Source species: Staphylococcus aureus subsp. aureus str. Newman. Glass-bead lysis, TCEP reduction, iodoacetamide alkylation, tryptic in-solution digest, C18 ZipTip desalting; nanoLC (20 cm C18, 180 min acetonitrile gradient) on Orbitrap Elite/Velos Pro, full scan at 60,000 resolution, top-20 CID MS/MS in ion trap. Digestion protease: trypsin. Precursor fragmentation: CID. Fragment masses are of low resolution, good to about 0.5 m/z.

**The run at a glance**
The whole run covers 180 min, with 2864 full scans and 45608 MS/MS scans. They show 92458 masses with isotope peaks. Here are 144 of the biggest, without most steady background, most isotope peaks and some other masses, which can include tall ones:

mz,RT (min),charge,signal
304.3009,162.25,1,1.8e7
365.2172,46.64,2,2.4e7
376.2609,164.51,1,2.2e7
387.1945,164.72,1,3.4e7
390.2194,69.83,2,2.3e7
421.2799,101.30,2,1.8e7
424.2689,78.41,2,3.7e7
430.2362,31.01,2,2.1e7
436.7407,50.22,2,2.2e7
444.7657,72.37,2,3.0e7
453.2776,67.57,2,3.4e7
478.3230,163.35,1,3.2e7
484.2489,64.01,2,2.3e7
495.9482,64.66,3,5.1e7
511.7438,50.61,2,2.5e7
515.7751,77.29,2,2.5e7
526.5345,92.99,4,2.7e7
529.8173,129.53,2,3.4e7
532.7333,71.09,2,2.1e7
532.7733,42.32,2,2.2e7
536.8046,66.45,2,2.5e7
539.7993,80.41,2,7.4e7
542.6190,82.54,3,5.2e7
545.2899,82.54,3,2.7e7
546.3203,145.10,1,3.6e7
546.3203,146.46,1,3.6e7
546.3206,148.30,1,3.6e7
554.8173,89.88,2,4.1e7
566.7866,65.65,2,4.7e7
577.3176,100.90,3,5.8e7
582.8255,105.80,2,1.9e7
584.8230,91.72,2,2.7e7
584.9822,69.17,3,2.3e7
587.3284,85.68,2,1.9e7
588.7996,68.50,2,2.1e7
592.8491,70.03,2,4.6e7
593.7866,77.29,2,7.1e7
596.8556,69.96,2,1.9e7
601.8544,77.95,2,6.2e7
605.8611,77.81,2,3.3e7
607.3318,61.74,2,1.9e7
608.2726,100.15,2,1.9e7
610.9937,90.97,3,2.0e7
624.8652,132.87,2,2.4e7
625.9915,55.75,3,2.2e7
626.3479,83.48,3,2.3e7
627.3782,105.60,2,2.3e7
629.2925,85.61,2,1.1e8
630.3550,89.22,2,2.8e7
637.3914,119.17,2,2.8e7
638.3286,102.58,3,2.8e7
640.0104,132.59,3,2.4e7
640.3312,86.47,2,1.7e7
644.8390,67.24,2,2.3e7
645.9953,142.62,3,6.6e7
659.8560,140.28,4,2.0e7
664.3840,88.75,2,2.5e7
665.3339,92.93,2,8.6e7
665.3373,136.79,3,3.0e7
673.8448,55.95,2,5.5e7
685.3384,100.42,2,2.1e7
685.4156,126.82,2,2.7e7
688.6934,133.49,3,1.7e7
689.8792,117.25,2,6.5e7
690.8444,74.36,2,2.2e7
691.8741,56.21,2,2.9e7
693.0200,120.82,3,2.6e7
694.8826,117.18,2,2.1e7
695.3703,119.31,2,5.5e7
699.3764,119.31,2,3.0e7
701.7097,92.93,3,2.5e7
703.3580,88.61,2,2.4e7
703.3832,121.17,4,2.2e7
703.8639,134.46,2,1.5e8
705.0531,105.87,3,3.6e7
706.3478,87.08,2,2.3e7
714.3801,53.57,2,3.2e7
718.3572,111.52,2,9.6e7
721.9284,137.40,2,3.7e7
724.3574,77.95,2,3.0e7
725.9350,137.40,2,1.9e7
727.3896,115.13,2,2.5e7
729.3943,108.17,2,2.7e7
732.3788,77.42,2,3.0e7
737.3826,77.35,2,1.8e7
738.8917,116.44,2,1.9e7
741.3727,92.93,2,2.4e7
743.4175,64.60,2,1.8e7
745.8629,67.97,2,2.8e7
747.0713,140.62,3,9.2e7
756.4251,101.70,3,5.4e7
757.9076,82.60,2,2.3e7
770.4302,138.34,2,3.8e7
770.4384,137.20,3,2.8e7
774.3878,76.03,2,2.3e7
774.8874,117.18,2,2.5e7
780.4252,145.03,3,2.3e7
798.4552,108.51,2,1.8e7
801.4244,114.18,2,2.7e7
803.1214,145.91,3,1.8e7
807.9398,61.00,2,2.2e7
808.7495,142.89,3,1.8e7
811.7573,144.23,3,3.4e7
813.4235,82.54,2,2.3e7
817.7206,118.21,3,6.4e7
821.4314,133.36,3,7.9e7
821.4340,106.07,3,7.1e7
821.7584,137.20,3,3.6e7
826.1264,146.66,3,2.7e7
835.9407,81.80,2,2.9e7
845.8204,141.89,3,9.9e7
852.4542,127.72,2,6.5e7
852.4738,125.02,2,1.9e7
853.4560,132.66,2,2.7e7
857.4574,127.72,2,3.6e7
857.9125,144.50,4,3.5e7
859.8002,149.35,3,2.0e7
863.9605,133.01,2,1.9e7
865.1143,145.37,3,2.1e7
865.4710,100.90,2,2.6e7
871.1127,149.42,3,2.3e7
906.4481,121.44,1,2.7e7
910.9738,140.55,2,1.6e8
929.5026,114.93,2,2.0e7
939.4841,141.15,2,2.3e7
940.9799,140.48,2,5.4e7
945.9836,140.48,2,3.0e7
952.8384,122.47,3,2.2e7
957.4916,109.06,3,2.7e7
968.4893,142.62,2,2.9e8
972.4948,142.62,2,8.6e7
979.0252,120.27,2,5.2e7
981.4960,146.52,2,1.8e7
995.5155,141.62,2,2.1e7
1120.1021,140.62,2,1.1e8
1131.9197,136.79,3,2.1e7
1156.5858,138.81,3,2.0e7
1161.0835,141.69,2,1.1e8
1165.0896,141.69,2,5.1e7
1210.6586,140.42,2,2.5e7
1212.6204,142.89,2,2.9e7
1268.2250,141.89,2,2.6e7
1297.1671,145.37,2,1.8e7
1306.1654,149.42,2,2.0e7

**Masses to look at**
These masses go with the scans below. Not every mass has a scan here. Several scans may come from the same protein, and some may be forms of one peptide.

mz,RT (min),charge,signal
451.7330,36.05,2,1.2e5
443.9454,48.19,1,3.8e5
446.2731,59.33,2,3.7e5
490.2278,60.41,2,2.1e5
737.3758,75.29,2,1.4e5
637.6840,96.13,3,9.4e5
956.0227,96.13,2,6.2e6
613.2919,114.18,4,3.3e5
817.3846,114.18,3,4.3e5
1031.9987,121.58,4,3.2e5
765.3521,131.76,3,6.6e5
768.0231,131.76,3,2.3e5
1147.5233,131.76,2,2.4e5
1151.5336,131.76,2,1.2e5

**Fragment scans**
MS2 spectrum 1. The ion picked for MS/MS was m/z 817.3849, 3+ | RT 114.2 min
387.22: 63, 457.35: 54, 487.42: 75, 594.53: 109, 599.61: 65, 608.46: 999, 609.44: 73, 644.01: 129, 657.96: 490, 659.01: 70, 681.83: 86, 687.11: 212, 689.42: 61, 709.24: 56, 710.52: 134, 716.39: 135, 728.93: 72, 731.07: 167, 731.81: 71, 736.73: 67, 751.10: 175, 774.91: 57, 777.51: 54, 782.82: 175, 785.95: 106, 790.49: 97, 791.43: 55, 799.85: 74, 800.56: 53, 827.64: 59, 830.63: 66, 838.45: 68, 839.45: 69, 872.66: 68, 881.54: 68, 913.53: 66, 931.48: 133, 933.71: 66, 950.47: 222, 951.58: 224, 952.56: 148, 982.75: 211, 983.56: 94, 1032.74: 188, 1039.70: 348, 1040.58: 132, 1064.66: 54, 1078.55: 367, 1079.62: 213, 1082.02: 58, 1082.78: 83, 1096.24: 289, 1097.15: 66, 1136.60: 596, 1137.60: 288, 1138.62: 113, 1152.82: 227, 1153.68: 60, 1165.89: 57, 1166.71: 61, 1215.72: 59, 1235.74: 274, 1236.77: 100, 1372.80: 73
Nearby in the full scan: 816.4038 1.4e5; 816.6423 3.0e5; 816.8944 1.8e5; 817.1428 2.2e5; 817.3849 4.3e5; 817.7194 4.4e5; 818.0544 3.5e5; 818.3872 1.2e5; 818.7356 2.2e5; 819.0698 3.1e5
Possible identities:
  RDDSLENTFHVWC(+57.02)TSDNLLK [near certain, 99%]
From: Aspartate-semialdehyde dehydrogenase (asd, A0A0H3KGC8)
Marked peaks: b10^2 at 608.46, y9 at 1136.60, b11^2 at 657.96, b9 at 1078.55, b17^2 at 1039.70, b18^2 at 1096.24, y9+i at 1137.60, y10 at 1235.74, b19^2 at 1152.82, y8 at 950.47, b9+i at 1079.62, y11^2 at 687.11, b16^2 at 982.75, y17^2 at 1032.74, b12^2 at 751.10, b18^3 at 731.07, b6 at 716.39, b8 at 931.48, y10+i at 1236.77, y7 at 790.49, y4 at 487.42, y11 at 1372.80, b14^2 at 881.54, b8-18 at 913.53, b3 at 387.22, y6 at 689.42, b10 at 1215.72, y7+i at 791.43

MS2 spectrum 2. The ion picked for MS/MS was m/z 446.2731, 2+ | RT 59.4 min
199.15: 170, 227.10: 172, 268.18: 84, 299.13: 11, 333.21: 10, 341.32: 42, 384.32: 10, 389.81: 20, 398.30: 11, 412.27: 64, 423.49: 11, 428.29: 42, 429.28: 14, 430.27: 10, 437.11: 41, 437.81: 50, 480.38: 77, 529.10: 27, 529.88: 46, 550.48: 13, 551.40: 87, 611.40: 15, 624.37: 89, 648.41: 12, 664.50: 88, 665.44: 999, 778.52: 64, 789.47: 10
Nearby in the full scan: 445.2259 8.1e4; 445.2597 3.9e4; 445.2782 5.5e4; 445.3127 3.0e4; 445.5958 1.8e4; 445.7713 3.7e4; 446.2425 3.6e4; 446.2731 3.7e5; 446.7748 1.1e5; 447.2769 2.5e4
Possible identities:
  ILNAPDLK(+8.01) [near certain, 99%]
From: Aspartate-semialdehyde dehydrogenase (asd, A0A0H3KGC8)
Marked peaks: y6 at 665.44, b2 at 227.10, a2 at 199.15, b6 at 624.37, y5 at 551.40, y2 at 268.18, y4 at 480.38, b4 at 412.27, y7 at 778.52, b3 at 341.32

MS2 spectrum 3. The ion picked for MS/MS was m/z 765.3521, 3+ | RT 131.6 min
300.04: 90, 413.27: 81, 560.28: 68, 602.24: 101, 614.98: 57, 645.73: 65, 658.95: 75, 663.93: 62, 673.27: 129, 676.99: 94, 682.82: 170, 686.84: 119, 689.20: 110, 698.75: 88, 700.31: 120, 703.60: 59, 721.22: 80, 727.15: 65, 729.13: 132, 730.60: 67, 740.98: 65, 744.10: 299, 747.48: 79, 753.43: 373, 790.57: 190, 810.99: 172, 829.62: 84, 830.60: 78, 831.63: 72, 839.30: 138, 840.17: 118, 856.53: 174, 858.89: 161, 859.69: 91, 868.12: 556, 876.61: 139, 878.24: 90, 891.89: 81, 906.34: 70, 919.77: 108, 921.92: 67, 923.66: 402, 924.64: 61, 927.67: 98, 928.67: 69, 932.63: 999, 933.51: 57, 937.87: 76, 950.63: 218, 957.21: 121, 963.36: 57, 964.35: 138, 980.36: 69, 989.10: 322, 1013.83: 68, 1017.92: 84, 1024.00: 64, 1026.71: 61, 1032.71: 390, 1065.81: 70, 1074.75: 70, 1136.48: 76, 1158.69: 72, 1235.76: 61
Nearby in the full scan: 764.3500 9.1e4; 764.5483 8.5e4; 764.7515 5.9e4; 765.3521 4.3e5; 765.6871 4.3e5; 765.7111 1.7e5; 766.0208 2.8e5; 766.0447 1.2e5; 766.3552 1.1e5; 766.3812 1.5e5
Against scan 1, the neutral mass is about 156.10 Da lighter. Recurring here: scan 1's y6, y7, y8, y9, y10, y11^2 and y17^2. Moved by the same mass, divided by the ion's charge: scan 1's b6 to 560.28 (b5 here), b12^2 to 673.27 (b11^2 here), b18^2 to 1017.92 (b17^2 here), b19^2 to 1074.75 (b18^2 here).
Possible identities:
  DDSLENTFHVWC(+57.02)TSDNLLK [near certain, 99%]
From: Aspartate-semialdehyde dehydrogenase (asd, A0A0H3KGC8)
Marked peaks: y15^2 at 932.63, y14^2 at 868.12, y15-18^2 at 923.66, y17^2 at 1032.71, y16^2 at 989.10, b12-18^2 at 744.10, y8 at 950.63, y7 at 790.57, y13^2 at 810.99, y14-18^2 at 858.89, b11^2 at 673.27, y11^2 at 686.84, y6 at 689.20, y5 at 602.24, b3-18 at 300.04, b17^2 at 1017.92, b4-18 at 413.27, y9 at 1136.48, b10 at 1158.69, b18^2 at 1074.75, b5 at 560.28, y18^3 at 727.15, b11-18^2 at 663.93, y10 at 1235.76

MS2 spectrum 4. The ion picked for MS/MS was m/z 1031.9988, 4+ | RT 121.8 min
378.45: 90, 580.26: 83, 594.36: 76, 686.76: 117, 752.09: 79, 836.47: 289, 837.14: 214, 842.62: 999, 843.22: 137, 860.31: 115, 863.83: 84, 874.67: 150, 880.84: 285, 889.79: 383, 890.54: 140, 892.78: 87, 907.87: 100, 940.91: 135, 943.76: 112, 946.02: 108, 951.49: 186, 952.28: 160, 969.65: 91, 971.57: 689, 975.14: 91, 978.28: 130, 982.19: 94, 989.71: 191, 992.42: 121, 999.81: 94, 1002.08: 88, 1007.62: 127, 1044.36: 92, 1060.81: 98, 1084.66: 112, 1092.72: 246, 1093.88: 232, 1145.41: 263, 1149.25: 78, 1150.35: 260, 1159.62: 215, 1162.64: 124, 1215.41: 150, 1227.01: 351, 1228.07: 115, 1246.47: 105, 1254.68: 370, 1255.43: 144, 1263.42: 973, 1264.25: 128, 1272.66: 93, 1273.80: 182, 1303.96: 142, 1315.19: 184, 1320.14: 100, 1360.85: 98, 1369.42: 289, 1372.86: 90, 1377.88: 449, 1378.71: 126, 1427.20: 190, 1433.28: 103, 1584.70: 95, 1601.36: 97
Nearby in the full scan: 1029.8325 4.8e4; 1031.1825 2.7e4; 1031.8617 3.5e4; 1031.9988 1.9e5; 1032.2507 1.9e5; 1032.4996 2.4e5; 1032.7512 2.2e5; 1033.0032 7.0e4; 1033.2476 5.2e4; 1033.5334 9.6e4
Possible identities:
  ALFDQDDRVVLVDNPENNEYPMAINSTN(+0.98)KDEVFVGR [long shot, 25%]
  ALFDQDDRVVLVDNPENNEYPMAIN(+0.98)STNKDEVFVGR [long shot, 20%]
  ALFDQDDRVVLVDNPEN(+0.98)NEYPMAINSTNKDEVFVGR [long shot, 15%]
  ALFDQDDRVVLVDNPENNEYPMAINSTNKDEVFVGR as its M+1 isotope [long shot, 10%]
From: Aspartate-semialdehyde dehydrogenase (asd, A0A0H3KGC8), if the peptide is right
Marked peaks for the leading candidate: y22^3 at 842.62, y22^2 at 1263.42, y24^2 at 1377.88, y16^2 at 889.79, y32^3 at 1227.01, y20^2 at 1150.35, b19^2 at 1092.72, b10 at 1159.62, y26^3 at 989.71, y25^2 at 1427.20, y23^2 at 1320.14, b11 at 1272.66, b10^2 at 580.26

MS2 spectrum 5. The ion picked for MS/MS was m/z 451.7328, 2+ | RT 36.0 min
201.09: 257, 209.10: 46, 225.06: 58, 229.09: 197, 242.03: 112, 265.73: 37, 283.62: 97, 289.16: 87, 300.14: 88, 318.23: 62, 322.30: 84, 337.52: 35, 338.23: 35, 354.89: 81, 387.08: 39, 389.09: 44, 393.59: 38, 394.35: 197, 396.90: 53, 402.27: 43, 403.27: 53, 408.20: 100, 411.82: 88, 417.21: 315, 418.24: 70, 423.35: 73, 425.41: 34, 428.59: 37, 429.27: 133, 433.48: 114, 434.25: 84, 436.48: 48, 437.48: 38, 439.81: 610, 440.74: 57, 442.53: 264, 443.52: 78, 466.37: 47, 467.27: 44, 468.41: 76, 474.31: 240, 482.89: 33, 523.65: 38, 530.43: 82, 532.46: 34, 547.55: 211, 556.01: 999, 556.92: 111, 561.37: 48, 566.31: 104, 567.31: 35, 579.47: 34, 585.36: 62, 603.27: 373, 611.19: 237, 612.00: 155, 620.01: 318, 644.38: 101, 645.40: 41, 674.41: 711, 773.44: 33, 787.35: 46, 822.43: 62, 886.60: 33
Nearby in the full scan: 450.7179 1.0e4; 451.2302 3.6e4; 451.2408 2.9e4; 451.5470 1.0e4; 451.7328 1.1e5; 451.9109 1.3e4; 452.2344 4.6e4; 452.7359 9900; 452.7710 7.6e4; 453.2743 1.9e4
Possible identities:
  DLAEGVNGK [near certain, 99%]
From: Aspartate-semialdehyde dehydrogenase (asd, A0A0H3KGC8)
Marked peaks: y7 at 674.41, y6 at 603.27, y4 at 417.21, precursor-18^2 at 442.53, a2 at 201.09, y5 at 474.31, b2 at 229.09, y8^2 at 394.35, b4 at 429.27, b3 at 300.14, y4+i at 418.24, y3 at 318.23, y8 at 787.35, y4^2 at 209.10

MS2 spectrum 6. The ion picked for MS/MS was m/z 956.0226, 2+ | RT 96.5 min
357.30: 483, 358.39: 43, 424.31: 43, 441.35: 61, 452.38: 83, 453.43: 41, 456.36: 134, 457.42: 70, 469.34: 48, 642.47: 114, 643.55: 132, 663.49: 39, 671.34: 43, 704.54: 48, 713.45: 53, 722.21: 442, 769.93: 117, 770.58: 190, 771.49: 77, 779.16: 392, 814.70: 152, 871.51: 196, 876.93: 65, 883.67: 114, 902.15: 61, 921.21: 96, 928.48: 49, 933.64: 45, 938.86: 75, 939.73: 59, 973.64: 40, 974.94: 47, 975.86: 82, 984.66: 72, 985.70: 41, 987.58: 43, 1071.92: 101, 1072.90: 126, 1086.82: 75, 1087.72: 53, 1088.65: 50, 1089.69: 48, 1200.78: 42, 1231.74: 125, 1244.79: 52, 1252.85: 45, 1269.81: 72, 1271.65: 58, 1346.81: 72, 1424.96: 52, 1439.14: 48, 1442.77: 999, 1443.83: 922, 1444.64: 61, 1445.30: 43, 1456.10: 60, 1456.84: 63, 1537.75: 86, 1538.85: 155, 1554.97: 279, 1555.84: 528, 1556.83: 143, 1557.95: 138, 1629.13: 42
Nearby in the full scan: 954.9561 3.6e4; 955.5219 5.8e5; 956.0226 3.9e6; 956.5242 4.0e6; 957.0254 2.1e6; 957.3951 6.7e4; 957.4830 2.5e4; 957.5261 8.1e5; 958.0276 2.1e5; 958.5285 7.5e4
Possible identities:
  GIIANPNC(+57.02)STIQSVVPLK [near certain, 99%]
From: Aspartate-semialdehyde dehydrogenase (asd, A0A0H3KGC8)
Marked peaks: y13 at 1442.77, y13+i at 1443.83, y3 at 357.30, y13^2 at 722.21, y14^2 at 779.16, b15 at 1554.97, y7 at 770.58, y14-18 at 1538.85, y15^2 at 814.70, y14 at 1556.83, y14+i at 1557.95, y4 at 456.36, y11 at 1231.74, y14-18^2 at 769.93, y8 at 883.67, y6 at 642.47, b15-17 at 1537.75, b5-17 at 452.38, y7+i at 771.49, b12 at 1269.81, y9 at 984.66, a5 at 441.35, y13-18 at 1424.96, b5 at 469.34, y3+i at 358.39, y9+i at 985.70, b7-17 at 663.49

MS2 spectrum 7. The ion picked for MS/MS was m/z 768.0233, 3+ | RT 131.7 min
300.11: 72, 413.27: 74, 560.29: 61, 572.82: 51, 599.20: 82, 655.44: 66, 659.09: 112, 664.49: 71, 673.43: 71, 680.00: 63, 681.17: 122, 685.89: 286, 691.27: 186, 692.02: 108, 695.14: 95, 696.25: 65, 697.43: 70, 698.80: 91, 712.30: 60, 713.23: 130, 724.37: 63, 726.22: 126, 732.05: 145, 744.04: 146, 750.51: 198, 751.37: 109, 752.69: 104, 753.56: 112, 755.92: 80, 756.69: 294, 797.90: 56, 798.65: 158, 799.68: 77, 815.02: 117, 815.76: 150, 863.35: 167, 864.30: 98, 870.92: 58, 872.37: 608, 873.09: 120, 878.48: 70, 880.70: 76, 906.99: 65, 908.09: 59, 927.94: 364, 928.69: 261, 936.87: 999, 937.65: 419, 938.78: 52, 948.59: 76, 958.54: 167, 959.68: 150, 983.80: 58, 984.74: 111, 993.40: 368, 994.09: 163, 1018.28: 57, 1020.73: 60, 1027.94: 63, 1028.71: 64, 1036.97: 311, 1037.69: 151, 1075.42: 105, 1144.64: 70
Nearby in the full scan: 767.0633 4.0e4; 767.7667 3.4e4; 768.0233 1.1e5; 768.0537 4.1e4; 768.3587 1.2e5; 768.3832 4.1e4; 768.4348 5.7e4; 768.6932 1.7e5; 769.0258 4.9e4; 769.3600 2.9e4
Relative to scan 3, the neutral mass is about 8.01 Da heavier. Recurring here: that scan's b5. Shifted by that mass, divided by the ion's charge: scan 3's y6 to 697.43, y7 to 798.65, y8 to 958.54, y9 to 1144.64, y13^2 to 815.02.
Possible identities:
  DDSLENTFHVWC(+57.02)TSDNLLK(+8.01) [near certain, 99%]
From: Aspartate-semialdehyde dehydrogenase (asd, A0A0H3KGC8)
Marked peaks: y15^2 at 936.87, y14^2 at 872.37, y16^2 at 993.40, y17^2 at 1036.97, y8 at 958.54, y7 at 798.65, b12-18^2 at 744.04, y13^2 at 815.02, b12^2 at 752.69, y7+i at 799.68, b4-18 at 413.27, b3-18 at 300.11, y6 at 697.43, y9 at 1144.64, b5 at 560.29, y9^2 at 572.82

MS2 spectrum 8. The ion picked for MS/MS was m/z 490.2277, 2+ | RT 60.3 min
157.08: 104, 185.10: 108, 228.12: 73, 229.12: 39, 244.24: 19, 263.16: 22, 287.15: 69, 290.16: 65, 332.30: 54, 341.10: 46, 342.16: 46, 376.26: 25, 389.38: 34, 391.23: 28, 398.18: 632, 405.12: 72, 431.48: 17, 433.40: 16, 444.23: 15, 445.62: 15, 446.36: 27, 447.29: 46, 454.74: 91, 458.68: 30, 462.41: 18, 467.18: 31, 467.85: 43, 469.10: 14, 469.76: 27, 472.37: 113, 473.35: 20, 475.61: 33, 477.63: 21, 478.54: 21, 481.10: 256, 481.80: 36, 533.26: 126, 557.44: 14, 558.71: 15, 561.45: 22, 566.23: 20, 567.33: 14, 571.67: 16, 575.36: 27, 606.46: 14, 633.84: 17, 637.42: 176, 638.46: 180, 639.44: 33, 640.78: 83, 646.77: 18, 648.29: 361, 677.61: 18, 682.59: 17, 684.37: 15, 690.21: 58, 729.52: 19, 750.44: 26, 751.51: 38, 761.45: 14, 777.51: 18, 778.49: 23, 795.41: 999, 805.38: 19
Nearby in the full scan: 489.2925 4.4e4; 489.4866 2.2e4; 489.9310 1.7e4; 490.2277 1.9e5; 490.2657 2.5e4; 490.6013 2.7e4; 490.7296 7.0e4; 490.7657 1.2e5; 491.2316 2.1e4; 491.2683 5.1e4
Possible identities:
  ALFDQDDR [near certain, 99%]
From: Aspartate-semialdehyde dehydrogenase (asd, A0A0H3KGC8)
Marked peaks: y6 at 795.41, y6^2 at 398.18, y5 at 648.29, precursor-18^2 at 481.10, y4 at 533.26, b2 at 185.10, a2 or y1-18 at 157.08, y7^2 at 454.74, y3 at 405.12, y2 at 290.16, b6 at 690.21, b3 at 332.30, b4 at 447.29, b5 at 575.36

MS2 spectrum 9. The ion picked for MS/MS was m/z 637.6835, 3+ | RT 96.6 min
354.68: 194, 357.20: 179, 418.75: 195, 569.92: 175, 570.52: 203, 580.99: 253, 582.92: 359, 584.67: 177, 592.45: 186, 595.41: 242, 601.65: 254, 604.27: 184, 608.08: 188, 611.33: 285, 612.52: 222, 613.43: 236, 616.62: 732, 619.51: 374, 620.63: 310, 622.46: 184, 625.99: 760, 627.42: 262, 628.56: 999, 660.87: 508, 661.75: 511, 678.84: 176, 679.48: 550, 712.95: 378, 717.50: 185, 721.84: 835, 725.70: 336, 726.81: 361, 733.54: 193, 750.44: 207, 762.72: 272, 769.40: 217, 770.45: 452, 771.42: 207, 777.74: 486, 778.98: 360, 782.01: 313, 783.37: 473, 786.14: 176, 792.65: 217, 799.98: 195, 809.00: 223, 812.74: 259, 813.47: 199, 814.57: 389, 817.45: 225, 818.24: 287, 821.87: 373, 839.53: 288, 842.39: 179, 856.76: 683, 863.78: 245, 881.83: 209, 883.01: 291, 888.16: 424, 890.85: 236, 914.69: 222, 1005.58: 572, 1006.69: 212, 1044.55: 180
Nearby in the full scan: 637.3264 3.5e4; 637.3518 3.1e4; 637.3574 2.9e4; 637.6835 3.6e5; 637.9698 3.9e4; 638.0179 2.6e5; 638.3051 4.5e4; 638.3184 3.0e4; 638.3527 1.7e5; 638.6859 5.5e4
Same neutral mass as scan 6, in a different charge state and at about the same time. Recurring here: that scan's y3, y7, y13^2 and y15^2.
Possible identities:
  GIIANPNC(+57.02)STIQSVVPLK [very likely, 90%]
From: Aspartate-semialdehyde dehydrogenase (asd, A0A0H3KGC8)
Marked peaks: y13^2 at 721.84, y11^2 at 616.62, b15^2 at 777.74, y7 at 770.45, y15^2 at 814.57, b17^2 at 883.01, y7+i at 771.42, y3 at 357.20, b13^2 at 678.84

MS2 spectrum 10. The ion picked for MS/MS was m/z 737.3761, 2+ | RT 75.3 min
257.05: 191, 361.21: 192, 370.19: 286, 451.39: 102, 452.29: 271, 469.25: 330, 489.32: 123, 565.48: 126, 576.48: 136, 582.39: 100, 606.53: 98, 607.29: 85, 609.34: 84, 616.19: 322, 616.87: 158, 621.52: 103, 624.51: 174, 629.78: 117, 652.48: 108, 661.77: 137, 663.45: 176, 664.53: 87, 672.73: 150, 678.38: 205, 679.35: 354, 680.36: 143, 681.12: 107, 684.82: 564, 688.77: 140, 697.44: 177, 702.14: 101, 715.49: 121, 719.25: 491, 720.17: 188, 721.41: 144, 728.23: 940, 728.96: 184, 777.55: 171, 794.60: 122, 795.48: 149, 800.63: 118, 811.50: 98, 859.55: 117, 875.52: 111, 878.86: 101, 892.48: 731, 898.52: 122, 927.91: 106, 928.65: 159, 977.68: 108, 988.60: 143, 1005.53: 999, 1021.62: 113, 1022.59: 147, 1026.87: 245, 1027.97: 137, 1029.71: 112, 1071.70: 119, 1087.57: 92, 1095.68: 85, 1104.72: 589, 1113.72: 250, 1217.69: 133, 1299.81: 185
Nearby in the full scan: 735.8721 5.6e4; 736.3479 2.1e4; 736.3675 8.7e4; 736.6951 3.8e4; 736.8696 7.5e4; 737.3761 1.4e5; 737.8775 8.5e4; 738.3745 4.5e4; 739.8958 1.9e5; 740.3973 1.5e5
Possible identities:
  (+57.02)-AGAIVIDNSSQWR [toss-up, 55%]
From: Aspartate-semialdehyde dehydrogenase (asd, A0A0H3KGC8), if the peptide is right
Marked peaks: y8 at 1005.53, precursor-18^2 at 728.23, y7 at 892.48, y9 at 1104.72, b7-18 at 679.35, b5 at 469.25, b4 at 370.19, b11 at 1113.72, y2 at 361.21, b3 at 257.05, b12 at 1299.81, b7 at 697.44, y5 at 663.45, y6 at 777.55, b7-18+i at 680.36, y4 at 576.48, y10 at 1217.69, y3 at 489.32, b9 at 898.52, b5-18 at 451.39, b6 at 582.39, b8 at 811.50, y9-17 at 1087.57, y5+i at 664.53, b11-18 at 1095.68, y10^2 at 609.34

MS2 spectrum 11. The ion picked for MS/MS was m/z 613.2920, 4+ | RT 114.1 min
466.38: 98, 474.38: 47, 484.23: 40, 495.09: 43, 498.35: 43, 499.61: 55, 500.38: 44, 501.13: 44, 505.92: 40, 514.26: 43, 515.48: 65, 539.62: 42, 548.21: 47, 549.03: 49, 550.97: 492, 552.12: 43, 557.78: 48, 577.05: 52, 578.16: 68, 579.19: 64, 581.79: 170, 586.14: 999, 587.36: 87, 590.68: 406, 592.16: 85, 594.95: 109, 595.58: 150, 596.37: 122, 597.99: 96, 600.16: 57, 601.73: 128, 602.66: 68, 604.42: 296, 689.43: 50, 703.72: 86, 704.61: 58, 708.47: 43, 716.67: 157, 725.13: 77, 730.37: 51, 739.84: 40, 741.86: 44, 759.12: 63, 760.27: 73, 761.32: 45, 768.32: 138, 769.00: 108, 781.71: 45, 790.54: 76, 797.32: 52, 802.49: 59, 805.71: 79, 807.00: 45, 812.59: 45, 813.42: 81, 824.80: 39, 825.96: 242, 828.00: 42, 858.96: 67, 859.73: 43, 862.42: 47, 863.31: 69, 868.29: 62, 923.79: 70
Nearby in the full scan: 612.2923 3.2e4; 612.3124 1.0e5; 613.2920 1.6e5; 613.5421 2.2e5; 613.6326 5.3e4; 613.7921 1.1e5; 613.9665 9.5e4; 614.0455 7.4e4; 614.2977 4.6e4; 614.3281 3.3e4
Possible identities:
  RDDSLENTFHVWC(+57.02)TSDNLLK [very likely, 90%]
From: Aspartate-semialdehyde dehydrogenase (asd, A0A0H3KGC8)
Marked peaks: b19^3 at 769.00, b8^2 at 466.38, b7-17 at 813.42, y7 at 790.54, y6 at 689.43, b4 at 474.38

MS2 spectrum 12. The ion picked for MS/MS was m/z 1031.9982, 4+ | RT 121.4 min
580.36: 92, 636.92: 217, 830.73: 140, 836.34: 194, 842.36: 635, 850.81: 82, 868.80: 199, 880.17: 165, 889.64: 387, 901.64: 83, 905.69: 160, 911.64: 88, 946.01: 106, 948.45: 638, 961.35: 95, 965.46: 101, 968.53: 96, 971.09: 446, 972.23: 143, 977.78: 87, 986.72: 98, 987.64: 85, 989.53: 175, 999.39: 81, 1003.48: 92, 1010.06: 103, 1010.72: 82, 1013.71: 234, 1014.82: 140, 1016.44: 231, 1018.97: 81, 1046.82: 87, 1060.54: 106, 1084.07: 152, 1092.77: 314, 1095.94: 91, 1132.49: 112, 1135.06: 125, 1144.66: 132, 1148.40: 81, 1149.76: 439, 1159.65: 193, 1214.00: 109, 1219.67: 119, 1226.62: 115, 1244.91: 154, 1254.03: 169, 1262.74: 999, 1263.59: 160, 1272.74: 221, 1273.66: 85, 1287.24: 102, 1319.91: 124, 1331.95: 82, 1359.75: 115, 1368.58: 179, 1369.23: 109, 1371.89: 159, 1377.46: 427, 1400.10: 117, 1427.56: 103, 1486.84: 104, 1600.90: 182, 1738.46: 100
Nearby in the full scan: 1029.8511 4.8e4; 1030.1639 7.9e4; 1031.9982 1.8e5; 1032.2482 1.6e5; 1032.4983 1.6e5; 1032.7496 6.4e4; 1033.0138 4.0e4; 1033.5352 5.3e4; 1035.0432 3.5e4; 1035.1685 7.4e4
Possible identities:
  ALFDQDDRVVLVDNPENNEYPMAINSTNKDEVFVGR as its M+1 isotope [very likely, 90%]
From: Aspartate-semialdehyde dehydrogenase (asd, A0A0H3KGC8)
Marked peaks: y22^2 at 1262.74, y22^3 at 842.36, b17^2 or y17^2 at 971.09, y20^2 at 1149.76, y24^2 at 1377.46, y16^2 at 889.64, y19^2 or b19^2 at 1092.77, b11 at 1272.74, b11^2 at 636.92, b10 at 1159.65, b14 at 1600.90, y26^3 at 989.53, b12 at 1371.89, y23^2 at 1319.91, b9 at 1060.54, b13 at 1486.84, b8 at 961.35, b10^2 at 580.36, b11+i at 1273.66

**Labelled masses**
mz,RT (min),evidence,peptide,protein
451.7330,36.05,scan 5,DLAEGVNGK,asd
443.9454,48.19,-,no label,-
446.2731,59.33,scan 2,ILNAPDLK(+8.01),asd
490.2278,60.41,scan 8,ALFDQDDR,asd
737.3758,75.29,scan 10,(+57.02)-AGAIVIDNSSQWR (uncertain),"asd, if the peptide is right"
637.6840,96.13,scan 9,GIIANPNC(+57.02)STIQSVVPLK,asd
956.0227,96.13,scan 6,GIIANPNC(+57.02)STIQSVVPLK,asd
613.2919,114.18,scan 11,RDDSLENTFHVWC(+57.02)TSDNLLK,asd
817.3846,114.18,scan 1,RDDSLENTFHVWC(+57.02)TSDNLLK,asd
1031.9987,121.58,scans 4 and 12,ALFDQDDRVVLVDNPENNEYPMAINSTNKDEVFVGR as its M+1 isotope,asd
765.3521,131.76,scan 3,DDSLENTFHVWC(+57.02)TSDNLLK,asd
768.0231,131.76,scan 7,DDSLENTFHVWC(+57.02)TSDNLLK(+8.01),asd
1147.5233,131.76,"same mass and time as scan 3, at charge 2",DDSLENTFHVWC(+57.02)TSDNLLK,asd
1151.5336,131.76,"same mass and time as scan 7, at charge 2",DDSLENTFHVWC(+57.02)TSDNLLK(+8.01),asd

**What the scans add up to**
- Scans 1, 2, 3, 5, 6, 7, 8, 9, 11 and 12: 7 peptides of Aspartate-semialdehyde dehydrogenase (asd, A0A0H3KGC8). These scans cover residues 119-136, 165-173, 212-219, 252-287 and 290-309 of its 329 residues. Scans 4 and 10 may belong here too.